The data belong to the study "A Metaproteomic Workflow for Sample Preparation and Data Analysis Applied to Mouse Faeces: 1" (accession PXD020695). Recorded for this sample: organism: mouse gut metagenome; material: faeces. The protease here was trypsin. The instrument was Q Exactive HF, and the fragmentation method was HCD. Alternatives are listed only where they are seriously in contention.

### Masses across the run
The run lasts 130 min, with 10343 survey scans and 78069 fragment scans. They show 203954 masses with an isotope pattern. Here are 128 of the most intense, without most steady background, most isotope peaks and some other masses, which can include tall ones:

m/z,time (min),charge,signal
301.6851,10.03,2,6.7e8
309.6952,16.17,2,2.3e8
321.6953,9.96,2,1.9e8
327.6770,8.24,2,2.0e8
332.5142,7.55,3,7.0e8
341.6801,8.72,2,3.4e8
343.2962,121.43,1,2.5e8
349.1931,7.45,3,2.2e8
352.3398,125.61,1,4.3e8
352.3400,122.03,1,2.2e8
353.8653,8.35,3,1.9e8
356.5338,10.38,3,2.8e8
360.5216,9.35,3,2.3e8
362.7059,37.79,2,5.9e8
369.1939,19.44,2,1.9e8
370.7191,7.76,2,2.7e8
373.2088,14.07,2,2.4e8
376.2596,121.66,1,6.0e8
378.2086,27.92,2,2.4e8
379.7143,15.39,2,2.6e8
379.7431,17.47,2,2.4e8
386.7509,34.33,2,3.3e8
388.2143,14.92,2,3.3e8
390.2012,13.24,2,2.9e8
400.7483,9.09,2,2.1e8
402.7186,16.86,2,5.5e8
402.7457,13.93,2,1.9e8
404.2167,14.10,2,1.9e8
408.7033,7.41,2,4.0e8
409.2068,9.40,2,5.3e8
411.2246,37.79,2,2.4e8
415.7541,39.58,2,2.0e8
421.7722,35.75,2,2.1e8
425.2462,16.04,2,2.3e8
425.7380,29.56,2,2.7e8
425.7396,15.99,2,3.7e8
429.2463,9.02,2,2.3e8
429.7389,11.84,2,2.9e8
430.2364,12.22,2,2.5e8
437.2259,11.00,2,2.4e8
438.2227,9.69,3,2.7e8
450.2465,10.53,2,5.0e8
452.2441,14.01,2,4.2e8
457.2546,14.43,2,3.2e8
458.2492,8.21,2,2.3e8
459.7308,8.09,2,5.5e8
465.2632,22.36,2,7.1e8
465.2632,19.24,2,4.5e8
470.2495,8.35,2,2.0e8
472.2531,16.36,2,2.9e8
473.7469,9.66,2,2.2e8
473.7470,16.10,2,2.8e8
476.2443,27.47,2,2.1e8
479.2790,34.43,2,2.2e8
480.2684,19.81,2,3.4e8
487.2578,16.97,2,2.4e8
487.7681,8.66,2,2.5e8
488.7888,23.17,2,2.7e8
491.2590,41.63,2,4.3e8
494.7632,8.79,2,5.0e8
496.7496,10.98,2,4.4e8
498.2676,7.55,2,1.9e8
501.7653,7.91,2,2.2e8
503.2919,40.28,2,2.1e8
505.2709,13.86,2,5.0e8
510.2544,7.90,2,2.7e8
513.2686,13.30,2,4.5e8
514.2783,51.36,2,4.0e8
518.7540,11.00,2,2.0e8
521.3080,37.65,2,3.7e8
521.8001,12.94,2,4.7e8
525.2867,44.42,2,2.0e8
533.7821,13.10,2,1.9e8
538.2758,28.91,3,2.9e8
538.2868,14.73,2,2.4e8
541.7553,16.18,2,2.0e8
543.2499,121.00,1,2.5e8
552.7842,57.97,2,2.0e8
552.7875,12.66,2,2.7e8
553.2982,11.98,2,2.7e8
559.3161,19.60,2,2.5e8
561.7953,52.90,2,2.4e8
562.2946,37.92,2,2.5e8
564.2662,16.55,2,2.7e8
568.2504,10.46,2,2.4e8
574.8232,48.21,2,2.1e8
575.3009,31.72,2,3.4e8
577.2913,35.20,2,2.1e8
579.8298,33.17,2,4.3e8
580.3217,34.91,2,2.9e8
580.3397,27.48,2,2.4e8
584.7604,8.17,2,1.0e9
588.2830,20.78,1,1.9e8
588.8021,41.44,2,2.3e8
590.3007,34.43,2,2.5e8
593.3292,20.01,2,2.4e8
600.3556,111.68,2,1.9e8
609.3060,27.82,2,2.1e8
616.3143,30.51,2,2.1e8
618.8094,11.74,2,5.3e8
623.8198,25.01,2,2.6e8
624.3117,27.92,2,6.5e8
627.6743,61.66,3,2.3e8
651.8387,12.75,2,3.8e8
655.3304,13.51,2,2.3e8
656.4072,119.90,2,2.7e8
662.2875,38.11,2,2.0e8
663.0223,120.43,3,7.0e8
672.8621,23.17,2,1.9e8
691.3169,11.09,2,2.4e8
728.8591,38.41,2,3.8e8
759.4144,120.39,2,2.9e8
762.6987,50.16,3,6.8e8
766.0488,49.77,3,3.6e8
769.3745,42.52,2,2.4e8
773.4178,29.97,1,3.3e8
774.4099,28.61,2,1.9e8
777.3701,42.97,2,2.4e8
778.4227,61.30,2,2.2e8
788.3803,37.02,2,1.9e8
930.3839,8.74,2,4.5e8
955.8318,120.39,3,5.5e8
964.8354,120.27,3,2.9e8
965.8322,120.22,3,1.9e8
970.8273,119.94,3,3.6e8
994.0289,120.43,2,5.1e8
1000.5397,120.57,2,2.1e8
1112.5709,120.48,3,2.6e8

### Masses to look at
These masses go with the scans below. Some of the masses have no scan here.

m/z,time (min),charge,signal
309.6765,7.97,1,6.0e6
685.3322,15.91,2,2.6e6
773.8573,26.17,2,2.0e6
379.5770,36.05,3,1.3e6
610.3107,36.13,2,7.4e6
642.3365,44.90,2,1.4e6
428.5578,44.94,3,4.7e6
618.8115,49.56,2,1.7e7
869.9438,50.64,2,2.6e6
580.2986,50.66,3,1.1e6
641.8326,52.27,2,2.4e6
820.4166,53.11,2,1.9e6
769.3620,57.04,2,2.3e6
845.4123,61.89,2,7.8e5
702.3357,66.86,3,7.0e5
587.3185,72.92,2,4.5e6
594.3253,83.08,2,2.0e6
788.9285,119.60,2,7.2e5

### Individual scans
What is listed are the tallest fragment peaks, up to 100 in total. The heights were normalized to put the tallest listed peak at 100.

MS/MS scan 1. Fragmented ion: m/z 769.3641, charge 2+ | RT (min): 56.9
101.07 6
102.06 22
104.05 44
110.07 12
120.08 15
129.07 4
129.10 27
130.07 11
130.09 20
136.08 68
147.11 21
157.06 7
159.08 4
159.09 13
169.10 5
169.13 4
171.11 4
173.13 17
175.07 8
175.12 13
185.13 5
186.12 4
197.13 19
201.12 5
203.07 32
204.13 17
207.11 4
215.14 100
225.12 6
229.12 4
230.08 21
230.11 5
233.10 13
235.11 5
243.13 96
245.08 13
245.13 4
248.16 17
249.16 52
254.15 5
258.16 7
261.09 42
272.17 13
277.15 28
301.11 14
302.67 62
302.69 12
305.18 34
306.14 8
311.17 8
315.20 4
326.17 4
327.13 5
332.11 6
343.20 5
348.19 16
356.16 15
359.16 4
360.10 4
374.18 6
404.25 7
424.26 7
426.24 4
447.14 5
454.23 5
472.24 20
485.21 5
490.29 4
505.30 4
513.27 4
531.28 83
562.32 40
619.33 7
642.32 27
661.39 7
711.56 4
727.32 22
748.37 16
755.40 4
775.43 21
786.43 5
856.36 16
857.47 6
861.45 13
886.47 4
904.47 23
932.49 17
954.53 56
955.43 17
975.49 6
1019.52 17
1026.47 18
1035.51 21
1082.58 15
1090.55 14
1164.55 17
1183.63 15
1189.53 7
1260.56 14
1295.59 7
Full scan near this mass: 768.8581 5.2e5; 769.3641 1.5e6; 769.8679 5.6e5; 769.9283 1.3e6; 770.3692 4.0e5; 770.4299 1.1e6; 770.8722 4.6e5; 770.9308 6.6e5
Peak labels: 175.12 y1 +R, 727.32 y6, 856.36 y7 +E, 955.43 y8 +V, 1026.47 y9 +A, 1189.53 y10 +Y, 1260.56 y11 +A, 277.15 b2 +YI, 348.19 b3 +A, 249.16 a2, 102.06 E immonium, 104.05 M immonium, 136.08 Y immonium
Proposed peptide: YIAYAVEGSNYMR isolated at M+1
Probability correct: 0.90

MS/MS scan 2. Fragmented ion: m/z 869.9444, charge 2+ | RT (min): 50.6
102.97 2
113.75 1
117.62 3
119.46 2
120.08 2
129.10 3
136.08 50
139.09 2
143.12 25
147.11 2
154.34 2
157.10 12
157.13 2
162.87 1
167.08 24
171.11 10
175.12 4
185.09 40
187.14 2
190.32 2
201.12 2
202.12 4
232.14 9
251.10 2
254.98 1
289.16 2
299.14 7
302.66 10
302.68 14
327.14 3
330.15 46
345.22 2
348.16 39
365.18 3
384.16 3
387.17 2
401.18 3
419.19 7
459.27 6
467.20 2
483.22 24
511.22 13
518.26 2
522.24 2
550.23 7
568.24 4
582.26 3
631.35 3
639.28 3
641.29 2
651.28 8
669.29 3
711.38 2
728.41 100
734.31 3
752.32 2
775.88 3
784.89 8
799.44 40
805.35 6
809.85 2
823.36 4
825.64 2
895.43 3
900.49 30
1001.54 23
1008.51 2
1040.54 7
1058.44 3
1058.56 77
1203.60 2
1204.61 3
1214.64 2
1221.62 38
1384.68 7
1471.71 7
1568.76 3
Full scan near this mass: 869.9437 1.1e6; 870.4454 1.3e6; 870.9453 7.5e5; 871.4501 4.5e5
Peak labels: 175.12 y1 +R, 232.14 y2 +G, 345.22 y3 +L, 459.27 y4 +N, 631.35 y6 +TA, 728.41 y7 +P, 799.44 y8 +A, 900.49 y9 +T, 1001.54 y10 +T, 1058.56 y11 +G, 1221.62 y12 +Y, 1384.68 y13 +Y, 1471.71 y14 +S, 1568.76 y15 +P, 784.89 y15²⁺, 171.11 b2 +AV, 518.26 b5 +PSY, 711.38 y7-NH3, 1040.54 y11-H2O, 1203.60 y12-H2O, 1204.61 y12-NH3, 775.88 y15-H2O²⁺, 143.12 a2, 157.10 int. PS-CO, 167.08 int. PS-H2O, 185.09 int. PS, 251.10 int. SY, 299.14 int. YY-CO, 327.14 int. YY, 330.15 int. PSY-H2O, 348.16 int. PSY, 384.16 int. YYG, 511.22 int. PSYY, 568.24 int. PSYYG, 669.29 int. PSYYGT, 136.08 Y immonium
Proposed peptide: AVPSYYGTTAPTANLGR
Probability correct: 0.99

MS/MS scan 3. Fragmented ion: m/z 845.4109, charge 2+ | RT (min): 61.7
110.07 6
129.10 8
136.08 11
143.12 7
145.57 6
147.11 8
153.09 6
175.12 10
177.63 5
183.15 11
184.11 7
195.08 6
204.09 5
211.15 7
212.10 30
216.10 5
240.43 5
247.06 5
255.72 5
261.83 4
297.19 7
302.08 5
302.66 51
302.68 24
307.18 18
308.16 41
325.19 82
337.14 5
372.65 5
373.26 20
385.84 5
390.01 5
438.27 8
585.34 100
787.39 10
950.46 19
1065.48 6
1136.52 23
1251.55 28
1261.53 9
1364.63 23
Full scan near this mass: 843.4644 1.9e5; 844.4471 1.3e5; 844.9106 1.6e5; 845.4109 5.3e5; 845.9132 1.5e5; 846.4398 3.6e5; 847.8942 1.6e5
Peak labels: 175.12 y1 +R, 373.26 y3 +VV, 585.34 y5 +PD, 787.39 y7 +SD, 950.46 y8 +Y, 1065.48 y9 +D, 1136.52 y10 +A, 1251.55 y11 +D, 1364.63 y12 +I, 212.10 b2 +NP, 325.19 b3 +I, 438.27 b4 +I, 195.08 b2-NH3, 307.18 b3-H2O, 308.16 b3-NH3, 184.11 a2, 297.19 a3, 183.15 int. PI-CO, 211.15 int. PI, 136.08 Y immonium
Proposed peptide: NPIIDADYSDPDVVR isolated at M+1
Probability correct: 0.99

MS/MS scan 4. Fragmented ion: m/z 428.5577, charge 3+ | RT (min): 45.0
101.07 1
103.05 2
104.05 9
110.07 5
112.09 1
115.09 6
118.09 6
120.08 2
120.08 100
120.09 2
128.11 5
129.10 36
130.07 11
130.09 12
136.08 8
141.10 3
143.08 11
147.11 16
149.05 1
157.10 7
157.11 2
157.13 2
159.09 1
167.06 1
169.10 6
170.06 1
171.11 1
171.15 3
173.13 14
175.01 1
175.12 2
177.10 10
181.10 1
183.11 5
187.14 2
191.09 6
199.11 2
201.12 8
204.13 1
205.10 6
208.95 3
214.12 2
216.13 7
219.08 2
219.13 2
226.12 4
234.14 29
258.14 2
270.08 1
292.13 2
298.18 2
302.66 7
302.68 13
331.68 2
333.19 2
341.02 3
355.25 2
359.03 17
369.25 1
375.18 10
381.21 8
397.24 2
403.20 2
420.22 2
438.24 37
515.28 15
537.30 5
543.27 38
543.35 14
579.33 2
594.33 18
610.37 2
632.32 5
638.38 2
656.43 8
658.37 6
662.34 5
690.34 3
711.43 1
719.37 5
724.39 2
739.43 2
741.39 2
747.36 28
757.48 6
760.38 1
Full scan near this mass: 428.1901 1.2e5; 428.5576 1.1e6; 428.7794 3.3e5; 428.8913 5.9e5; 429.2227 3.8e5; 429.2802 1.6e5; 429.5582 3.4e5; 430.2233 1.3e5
Peak labels: 147.11 y1 +K, 234.14 y2 +S, 381.21 y3 +F, 438.24 y4 +G, 537.30 y5 +V, 594.33 y6 +G, 741.39 y7 +F, 219.08 b2 +SM, 375.18 b3 +R, 543.27 b5 +PA, 690.34 b6 +F, 747.36 b7 +G, 129.10 y1-H2O, 130.09 y1-NH3, 216.13 y2-H2O, 420.22 y4-H2O, 191.09 a2, 515.28 a5, 662.34 a6, 719.37 a7, 141.10 int. PA-CO, 157.10 int. GV, 169.10 int. PA, 177.10 int. FG-CO, 205.10 int. FG, 214.12 int. GVG, 292.13 int. GFS, 104.05 M immonium, 112.09 R-NH3 immonium, 120.08 F immonium
Proposed peptide: SMRPAFGVGFSK
Probability correct: 0.99

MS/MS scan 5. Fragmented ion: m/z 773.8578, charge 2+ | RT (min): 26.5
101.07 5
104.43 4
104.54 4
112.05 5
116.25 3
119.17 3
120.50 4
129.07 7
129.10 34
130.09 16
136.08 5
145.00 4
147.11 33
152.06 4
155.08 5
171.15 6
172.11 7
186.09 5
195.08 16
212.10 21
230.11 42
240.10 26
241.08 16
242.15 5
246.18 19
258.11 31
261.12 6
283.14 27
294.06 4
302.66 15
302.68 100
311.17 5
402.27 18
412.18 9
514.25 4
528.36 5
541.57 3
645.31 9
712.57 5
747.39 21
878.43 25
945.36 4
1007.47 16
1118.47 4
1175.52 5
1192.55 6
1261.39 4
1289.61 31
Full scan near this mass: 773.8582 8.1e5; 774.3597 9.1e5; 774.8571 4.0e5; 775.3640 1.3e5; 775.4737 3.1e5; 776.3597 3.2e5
Peak labels: 147.11 y1 +K, 246.18 y2 +V, 402.27 y4 +GV, 747.39 y7 +TED, 878.43 y8 +M, 1007.47 y9 +E, 1192.55 y11 +GQ, 1289.61 y12 +P, 645.31 y12²⁺, 258.11 b2 +QE, 412.18 b4 +PG, 129.10 y1-H2O, 130.09 y1-NH3, 1175.52 y11-NH3, 240.10 b2-H2O, 241.08 b2-NH3, 101.07 a1, 230.11 a2, 155.08 int. PG, 186.09 int. GQ, 283.14 int. PGQ
Proposed peptide: QEPGQEMTEDGVVK
Probability correct: 0.99

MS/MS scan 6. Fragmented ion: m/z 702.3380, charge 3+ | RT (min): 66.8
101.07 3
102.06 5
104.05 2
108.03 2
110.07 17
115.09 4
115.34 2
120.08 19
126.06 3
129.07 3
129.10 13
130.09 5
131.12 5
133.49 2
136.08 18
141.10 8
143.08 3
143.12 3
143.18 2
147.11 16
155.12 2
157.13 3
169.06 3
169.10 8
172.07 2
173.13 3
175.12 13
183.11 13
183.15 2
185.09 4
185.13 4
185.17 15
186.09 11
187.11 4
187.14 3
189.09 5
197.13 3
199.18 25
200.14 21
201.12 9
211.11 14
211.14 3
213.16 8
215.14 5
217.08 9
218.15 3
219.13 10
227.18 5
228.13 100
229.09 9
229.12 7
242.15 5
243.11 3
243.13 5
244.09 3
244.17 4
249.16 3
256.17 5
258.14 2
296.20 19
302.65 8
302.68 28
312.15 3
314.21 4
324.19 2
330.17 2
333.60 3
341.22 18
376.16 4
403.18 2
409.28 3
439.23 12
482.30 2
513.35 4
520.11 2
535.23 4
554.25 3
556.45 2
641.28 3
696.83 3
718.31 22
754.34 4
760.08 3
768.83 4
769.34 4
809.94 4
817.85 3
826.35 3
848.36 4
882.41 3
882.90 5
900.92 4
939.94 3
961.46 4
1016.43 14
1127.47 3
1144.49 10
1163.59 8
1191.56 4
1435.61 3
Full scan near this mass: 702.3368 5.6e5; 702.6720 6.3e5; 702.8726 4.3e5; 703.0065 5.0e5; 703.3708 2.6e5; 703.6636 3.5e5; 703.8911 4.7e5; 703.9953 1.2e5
Peak labels: 175.12 y1 +R, 439.23 y3 +TY, 554.25 y4 +D, 754.34 y6 +AE, 1016.43 y8 +DF, 1144.49 y9 +Q, 641.28 y10²⁺ +H, 1435.61 y12 +PG, 718.31 y12²⁺, 768.83 y13²⁺ +T, 826.35 y14²⁺ +D, 882.90 y15²⁺ +L, 228.13 b2 +IN, 341.22 b3 +I, 1127.47 y9-NH3, 817.85 y14-NH3²⁺, 211.11 b2-NH3, 324.19 b3-NH3, 200.14 a2, 189.09 int. DT-CO, 199.18 int. IL-CO, 201.12 int. LD-CO, 217.08 int. DT, 227.18 int. IL, 229.12 int. LD, 244.09 int. QD, 312.15 int. LDT-H2O, 330.17 int. LDT, 535.23 int. PGHQD, 101.07 Q immonium, 102.06 E immonium, 110.07 H immonium, 120.08 F immonium, 136.08 Y immonium
Proposed peptide: INILDTPGHQDFAEDTYR
Probability correct: 0.99

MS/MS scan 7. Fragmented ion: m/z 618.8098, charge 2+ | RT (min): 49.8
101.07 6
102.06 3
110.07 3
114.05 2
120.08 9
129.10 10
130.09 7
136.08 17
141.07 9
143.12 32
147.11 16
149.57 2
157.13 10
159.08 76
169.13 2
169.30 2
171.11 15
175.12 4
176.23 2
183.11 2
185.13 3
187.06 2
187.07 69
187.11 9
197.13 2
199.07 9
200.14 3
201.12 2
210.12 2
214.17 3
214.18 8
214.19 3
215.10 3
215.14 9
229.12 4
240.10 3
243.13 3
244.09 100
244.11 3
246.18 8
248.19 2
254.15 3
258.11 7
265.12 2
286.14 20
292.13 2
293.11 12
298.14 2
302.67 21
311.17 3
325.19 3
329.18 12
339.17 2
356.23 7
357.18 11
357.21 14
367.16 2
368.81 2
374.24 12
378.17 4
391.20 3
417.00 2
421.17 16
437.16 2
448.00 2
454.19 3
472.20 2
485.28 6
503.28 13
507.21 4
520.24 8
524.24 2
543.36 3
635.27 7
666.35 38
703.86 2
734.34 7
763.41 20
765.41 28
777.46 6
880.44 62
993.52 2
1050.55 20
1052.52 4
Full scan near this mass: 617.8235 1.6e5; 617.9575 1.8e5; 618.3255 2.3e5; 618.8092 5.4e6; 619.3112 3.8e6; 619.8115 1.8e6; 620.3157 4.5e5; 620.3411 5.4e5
Peak labels: -
Proposed peptide: no reliable match

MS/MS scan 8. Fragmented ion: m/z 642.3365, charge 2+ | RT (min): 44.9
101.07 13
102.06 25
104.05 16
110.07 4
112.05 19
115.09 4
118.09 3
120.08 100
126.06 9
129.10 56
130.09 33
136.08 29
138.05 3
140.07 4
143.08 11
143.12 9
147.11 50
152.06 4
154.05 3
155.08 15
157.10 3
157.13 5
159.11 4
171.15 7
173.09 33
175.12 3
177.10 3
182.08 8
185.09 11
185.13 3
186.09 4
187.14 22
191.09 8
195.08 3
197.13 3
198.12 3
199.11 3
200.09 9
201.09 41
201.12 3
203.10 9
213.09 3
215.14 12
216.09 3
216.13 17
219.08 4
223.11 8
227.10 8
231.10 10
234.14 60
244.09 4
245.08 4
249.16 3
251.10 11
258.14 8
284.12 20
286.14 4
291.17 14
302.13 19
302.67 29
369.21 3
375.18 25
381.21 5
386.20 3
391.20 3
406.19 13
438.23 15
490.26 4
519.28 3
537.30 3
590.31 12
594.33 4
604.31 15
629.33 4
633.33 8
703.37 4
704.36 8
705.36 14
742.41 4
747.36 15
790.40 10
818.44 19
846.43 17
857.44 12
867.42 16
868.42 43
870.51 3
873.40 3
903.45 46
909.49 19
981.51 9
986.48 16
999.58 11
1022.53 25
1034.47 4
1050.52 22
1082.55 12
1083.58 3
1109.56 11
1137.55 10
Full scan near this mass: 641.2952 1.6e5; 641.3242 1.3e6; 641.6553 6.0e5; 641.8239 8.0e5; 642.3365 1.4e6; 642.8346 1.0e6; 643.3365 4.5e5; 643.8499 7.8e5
The same neutral mass as scan 4, at another charge and at about the same time. Shared peaks include scan 4's b3, b7, y1, y2, y3, y4, y5 and y6.
Peak labels: 147.11 y1 +K, 234.14 y2 +S, 381.21 y3 +F, 438.23 y4 +G, 537.30 y5 +V, 594.33 y6 +G, 909.49 y9 +PAF, 219.08 b2 +SM, 375.18 b3 +R, 747.36 b7, 846.43 b8 +V, 903.45 b9 +G, 1050.52 b10 +F, 1137.55 b11 +S, 129.10 y1-H2O, 130.09 y1-NH3, 216.13 y2-H2O, 191.09 a2, 818.44 a8, 1022.53 a10, 1109.56 a11, 633.33 parent-H2O²⁺, 104.05 M immonium, 120.08 F immonium
Proposed peptide: SMRPAFGVGFSK
Probability correct: 0.99

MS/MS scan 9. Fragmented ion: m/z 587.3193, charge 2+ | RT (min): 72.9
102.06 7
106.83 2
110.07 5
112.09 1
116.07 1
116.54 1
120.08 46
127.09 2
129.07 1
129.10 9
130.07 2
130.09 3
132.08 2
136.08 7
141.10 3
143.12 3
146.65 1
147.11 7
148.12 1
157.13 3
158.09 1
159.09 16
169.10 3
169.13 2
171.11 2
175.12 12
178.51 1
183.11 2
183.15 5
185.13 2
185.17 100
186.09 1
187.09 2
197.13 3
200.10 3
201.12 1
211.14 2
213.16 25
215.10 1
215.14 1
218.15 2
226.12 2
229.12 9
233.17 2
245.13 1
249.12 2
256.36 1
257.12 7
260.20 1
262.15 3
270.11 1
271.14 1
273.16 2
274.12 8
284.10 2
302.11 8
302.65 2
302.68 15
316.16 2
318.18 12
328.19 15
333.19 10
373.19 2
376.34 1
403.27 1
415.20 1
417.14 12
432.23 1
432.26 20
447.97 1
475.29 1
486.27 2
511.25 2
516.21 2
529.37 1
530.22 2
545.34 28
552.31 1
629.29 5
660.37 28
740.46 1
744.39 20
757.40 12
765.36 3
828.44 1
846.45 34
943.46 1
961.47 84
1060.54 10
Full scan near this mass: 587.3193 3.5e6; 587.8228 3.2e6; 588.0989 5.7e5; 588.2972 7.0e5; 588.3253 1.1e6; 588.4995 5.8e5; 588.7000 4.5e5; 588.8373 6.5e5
Peak labels: 175.12 y1 +R, 262.15 y2 +S, 333.19 y3 +A, 432.26 y4 +V, 545.34 y5 +I, 660.37 y6 +D, 846.45 y7 +W, 961.47 y8 +D, 1060.54 y9 +V, 213.16 b2 +IV, 328.19 b3 +D, 629.29 b5 +WD, 158.09 y1-NH3, 245.13 y2-NH3, 316.16 y3-NH3, 828.44 y7-H2O, 185.17 a2, 143.12 int. VA-CO, 171.11 int. VA, 201.12 int. DI-CO, 215.10 int. VD, 229.12 int. DI, 274.12 int. DW-CO, 302.11 int. DW, 415.20 int. WDI, 417.14 int. DWD, 516.21 int. VDWD, 530.22 int. DWDI, 112.09 R-NH3 immonium, 159.09 W immonium
Proposed peptide: IVDWDIVASR
Probability correct: 0.99

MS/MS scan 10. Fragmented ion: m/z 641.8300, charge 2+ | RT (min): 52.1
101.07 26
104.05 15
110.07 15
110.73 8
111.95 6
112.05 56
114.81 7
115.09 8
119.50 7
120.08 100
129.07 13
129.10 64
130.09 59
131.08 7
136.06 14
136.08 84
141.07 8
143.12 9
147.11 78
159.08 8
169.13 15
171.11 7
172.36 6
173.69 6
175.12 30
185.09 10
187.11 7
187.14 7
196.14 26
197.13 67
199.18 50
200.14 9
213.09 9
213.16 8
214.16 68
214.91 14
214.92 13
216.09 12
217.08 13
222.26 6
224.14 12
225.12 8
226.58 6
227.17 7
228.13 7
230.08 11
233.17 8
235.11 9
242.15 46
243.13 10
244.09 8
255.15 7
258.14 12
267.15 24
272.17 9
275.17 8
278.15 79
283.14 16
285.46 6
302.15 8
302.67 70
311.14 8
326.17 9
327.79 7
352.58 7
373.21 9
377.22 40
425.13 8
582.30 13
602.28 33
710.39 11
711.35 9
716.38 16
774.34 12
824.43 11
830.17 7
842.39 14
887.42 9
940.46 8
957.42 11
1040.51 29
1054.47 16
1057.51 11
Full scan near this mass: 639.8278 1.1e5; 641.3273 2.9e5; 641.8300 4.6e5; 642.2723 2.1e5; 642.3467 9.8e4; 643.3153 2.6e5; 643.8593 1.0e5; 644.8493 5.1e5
Peak labels: 147.11 y1 +K, 278.15 y2 +M, 377.22 y3 +V, 710.39 y6 +GYL, 824.43 y7 +N, 1040.51 y9 +TD, 242.15 b2 +QL, 129.10 y1-H2O, 130.09 y1-NH3, 224.14 b2-H2O, 225.12 b2-NH3, 326.17 b3-NH3, 774.34 b7-H2O, 887.42 b8-H2O, 101.07 a1, 214.16 a2, 104.05 M immonium, 136.08 Y immonium
Proposed peptide: QLTDNGYLVMK isolated at M+1
Probability correct: 0.99

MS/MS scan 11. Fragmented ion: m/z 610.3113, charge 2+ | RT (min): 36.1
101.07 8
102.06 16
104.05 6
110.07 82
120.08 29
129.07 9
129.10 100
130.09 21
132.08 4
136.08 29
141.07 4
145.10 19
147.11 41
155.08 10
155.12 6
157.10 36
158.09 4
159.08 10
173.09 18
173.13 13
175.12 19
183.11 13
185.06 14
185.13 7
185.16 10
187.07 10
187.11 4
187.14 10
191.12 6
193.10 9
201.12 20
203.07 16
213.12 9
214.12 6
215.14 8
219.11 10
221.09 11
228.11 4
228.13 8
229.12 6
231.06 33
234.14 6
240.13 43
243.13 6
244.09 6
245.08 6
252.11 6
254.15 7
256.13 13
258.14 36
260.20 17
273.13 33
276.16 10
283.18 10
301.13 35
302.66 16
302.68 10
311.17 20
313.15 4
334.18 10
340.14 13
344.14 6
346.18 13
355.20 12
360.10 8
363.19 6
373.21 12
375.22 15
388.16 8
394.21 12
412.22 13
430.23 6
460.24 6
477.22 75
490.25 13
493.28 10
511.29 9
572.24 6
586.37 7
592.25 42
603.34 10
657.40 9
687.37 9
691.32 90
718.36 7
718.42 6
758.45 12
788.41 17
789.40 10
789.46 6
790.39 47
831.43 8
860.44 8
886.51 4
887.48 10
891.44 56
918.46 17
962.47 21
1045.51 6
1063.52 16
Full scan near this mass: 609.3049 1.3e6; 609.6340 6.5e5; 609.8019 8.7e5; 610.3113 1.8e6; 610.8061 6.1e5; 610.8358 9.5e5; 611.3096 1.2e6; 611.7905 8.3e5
Peak labels: 175.12 y1 +R, 346.18 y3 +GN, 477.22 y4 +M, 592.25 y5 +D, 691.32 y6 +V, 790.39 y7 +V, 891.44 y8 +T, 962.47 y9 +A, 1063.52 y10 +T, 157.10 b2 +GV, 258.14 b3 +T, 430.23 b5 +AT, 158.09 y1-NH3, 240.13 b3-H2O, 311.17 b4-H2O, 412.22 b5-H2O, 511.29 b6-H2O, 129.10 a2, 373.21 int. VTAT, 104.05 M immonium
Proposed peptide: GVTATVVDMGNR
Probability correct: 0.99

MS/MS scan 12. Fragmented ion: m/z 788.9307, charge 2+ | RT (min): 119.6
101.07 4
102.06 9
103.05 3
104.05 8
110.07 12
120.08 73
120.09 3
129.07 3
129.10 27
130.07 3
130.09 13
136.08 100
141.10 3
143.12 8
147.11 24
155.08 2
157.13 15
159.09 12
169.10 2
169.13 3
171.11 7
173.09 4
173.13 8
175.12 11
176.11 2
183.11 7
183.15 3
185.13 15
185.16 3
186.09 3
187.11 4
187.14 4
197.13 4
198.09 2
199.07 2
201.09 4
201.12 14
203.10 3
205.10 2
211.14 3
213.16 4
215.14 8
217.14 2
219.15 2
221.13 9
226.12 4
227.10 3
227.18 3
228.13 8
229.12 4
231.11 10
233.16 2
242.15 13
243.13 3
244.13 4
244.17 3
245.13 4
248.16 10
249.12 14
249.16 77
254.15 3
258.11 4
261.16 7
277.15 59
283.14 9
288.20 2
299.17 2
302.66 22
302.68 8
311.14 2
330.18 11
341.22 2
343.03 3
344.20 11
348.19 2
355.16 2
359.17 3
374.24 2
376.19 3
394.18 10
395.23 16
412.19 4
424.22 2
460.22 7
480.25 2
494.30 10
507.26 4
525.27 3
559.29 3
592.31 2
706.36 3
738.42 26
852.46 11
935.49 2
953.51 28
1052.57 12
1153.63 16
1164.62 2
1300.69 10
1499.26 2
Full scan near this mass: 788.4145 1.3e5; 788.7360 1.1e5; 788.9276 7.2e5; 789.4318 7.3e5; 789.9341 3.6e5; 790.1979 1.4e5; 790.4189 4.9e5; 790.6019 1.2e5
Peak labels: 147.11 y1 +K, 248.16 y2 +T, 395.23 y3 +F, 494.30 y4 +V, 738.42 y6 +PF, 852.46 y7 +N, 953.51 y8 +T, 1052.57 y9 +V, 1153.63 y10 +T, 1300.69 y11 +F, 277.15 b2 +LY, 424.22 b3 +F, 525.27 b4 +T, 129.10 y1-H2O, 130.09 y1-NH3, 935.49 y8-H2O, 507.26 b4-H2O, 249.16 a2, 173.13 int. TV-CO, 183.11 int. TV-H2O, 201.12 int. TV, 217.14 int. PF-CO, 221.13 int. FT-CO, 231.11 int. FT-H2O, 245.13 int. PF, 249.12 int. FT, 283.14 int. YF-CO, 311.14 int. YF, 330.18 int. FTV-H2O, 344.20 int. PFV, 348.19 int. FTV, 359.17 int. NPF, 394.18 int. YFT-H2O, 412.19 int. YFT, 460.22 int. TNPF, 592.31 int. PFVFT, 120.08 F immonium, 136.08 Y immonium
Proposed peptide: LYFTVTNPFVFTK
Probability correct: 0.90

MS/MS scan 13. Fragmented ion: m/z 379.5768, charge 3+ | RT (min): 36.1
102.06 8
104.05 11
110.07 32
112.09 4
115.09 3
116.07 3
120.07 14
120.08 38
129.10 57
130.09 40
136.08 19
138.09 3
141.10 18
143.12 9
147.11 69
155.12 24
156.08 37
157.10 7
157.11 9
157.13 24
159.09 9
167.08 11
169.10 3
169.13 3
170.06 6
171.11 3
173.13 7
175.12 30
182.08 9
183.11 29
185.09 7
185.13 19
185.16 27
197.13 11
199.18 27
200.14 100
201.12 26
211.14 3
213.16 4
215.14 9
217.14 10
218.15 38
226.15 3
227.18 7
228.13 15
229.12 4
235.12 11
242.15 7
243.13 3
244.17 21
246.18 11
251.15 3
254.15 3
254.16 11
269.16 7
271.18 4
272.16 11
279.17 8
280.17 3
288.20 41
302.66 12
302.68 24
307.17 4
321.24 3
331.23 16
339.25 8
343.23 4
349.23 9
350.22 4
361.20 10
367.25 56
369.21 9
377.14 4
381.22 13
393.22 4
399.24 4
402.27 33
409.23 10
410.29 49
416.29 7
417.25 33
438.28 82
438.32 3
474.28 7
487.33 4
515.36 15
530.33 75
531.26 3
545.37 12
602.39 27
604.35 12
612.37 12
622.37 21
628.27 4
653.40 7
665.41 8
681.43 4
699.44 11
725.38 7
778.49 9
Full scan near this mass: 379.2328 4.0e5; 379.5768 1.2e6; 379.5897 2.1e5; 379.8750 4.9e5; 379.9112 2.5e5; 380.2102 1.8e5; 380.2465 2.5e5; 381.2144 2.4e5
Peak labels: 147.11 y1 +K, 218.15 y2 +A, 331.23 y3 +L, 402.27 y4 +A, 515.36 y5 +I, 602.39 y6 +S, 699.44 y7 +P, 350.22 y7²⁺, 254.16 b2 +RP, 367.25 b3 +L, 438.28 b4 +A, 622.37 b6 +PS, 129.10 y1-H2O, 130.09 y1-NH3, 200.14 y2-H2O, 201.12 y2-NH3, 681.43 y7-H2O, 349.23 b3-H2O, 175.12 b3-H2O²⁺, 604.35 b6-H2O, 302.68 b6-H2O²⁺, 339.25 a3, 410.29 a4, 254.15 int. SIA-H2O, 272.16 int. SIA, 369.21 int. LAPS, 112.09 R-NH3 immonium
Proposed peptide: RPLAPSIALAK
Probability correct: 0.99

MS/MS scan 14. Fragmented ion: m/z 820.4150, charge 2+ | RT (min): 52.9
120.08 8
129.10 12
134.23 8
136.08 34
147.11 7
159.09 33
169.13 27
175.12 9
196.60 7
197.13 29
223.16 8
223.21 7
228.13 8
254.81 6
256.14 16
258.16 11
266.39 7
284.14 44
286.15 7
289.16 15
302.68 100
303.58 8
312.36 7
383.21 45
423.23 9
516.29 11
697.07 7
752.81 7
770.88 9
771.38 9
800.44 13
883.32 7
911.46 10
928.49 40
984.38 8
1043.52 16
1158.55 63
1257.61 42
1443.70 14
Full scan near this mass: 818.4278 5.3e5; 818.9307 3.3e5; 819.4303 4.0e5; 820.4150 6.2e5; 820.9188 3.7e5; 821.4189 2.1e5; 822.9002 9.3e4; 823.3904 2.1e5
Peak labels: -
Proposed peptide: unassigned

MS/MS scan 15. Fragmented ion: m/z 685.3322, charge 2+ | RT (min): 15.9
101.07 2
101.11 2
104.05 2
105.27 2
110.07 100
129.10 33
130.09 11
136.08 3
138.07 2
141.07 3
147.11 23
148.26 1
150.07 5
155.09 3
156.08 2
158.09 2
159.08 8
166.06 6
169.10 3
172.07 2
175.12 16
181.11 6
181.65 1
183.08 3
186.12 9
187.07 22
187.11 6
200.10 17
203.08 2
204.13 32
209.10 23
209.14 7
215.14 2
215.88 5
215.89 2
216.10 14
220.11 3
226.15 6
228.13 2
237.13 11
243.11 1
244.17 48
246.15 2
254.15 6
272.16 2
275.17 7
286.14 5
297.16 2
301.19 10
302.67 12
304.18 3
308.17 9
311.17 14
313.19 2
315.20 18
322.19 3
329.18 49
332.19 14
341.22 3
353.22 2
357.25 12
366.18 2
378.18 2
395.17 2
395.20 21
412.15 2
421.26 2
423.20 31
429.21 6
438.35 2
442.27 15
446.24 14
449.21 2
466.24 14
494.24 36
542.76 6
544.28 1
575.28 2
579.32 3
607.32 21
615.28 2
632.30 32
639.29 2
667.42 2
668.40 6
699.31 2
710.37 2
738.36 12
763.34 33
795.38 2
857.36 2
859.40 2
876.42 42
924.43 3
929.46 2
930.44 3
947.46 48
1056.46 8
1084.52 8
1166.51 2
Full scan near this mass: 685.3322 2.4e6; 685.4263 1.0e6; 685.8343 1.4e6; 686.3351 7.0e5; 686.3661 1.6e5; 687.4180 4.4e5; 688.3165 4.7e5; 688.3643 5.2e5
Peak labels: 147.11 y1 +K, 204.13 y2 +G, 275.17 y3 +A, 332.19 y4 +G, 446.24 y5 +N, 575.28 y6 +E, 632.30 y7 +G, 763.34 y8 +M, 876.42 y9 +L, 947.46 y10 +A, 1084.52 y11 +H, 542.76 y11²⁺, 187.07 b2 +GE, 286.14 b3 +V, 423.20 b4 +H, 494.24 b5 +A, 607.32 b6 +L, 738.36 b7 +M, 795.38 b8 +G, 924.43 b9 +E, 129.10 y1-H2O, 130.09 y1-NH3, 186.12 y2-H2O, 187.11 y2-NH3, 429.21 y5-NH3, 615.28 y7-NH3, 859.40 y9-NH3, 929.46 y10-H2O, 930.44 y10-NH3, 159.08 a2, 395.20 a4, 466.24 a5, 579.32 a6, 710.37 a7, 172.07 int. NG, 181.11 int. HA-CO, 209.10 int. HA, 209.14 int. VH-CO, 237.13 int. VH, 243.11 int. NGA, 308.17 int. VHA, 322.19 int. HAL, 366.18 int. EVH, 421.26 int. VHAL, 101.11 K immonium, 104.05 M immonium, 110.07 H immonium
Proposed peptide: GEVHALMGENGAGK
Probability correct: 0.75

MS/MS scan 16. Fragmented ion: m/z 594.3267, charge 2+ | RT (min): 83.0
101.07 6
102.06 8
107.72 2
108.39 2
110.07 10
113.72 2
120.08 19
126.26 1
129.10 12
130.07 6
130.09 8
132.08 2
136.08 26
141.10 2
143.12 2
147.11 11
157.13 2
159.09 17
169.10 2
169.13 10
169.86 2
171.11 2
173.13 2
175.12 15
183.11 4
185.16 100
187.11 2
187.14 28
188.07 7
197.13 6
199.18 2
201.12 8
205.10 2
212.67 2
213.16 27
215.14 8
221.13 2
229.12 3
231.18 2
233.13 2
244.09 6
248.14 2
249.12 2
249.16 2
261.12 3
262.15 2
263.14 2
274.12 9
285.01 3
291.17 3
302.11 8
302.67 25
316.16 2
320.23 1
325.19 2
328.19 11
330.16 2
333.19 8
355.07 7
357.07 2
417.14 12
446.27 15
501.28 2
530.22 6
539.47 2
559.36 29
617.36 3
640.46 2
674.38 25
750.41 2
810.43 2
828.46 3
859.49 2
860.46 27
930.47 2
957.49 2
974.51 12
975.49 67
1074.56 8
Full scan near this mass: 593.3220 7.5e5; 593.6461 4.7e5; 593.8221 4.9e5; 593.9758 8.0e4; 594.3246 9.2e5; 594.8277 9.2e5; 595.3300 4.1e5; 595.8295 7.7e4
Peak labels: -
Proposed peptide: unknown

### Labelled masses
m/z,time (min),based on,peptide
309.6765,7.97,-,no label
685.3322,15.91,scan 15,GEVHALMGENGAGK (uncertain)
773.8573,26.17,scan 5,QEPGQEMTEDGVVK
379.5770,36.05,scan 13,RPLAPSIALAK
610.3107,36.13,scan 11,GVTATVVDMGNR
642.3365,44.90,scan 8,SMRPAFGVGFSK
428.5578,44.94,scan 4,SMRPAFGVGFSK
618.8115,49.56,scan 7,no label
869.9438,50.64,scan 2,AVPSYYGTTAPTANLGR
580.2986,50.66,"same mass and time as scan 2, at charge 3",AVPSYYGTTAPTANLGR
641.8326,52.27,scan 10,QLTDNGYLVMK isolated at M+1
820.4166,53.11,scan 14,no label
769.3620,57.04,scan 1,YIAYAVEGSNYMR isolated at M+1
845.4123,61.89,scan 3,NPIIDADYSDPDVVR isolated at M+1
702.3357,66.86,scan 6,INILDTPGHQDFAEDTYR
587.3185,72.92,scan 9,IVDWDIVASR
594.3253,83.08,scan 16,no label
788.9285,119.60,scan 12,LYFTVTNPFVFTK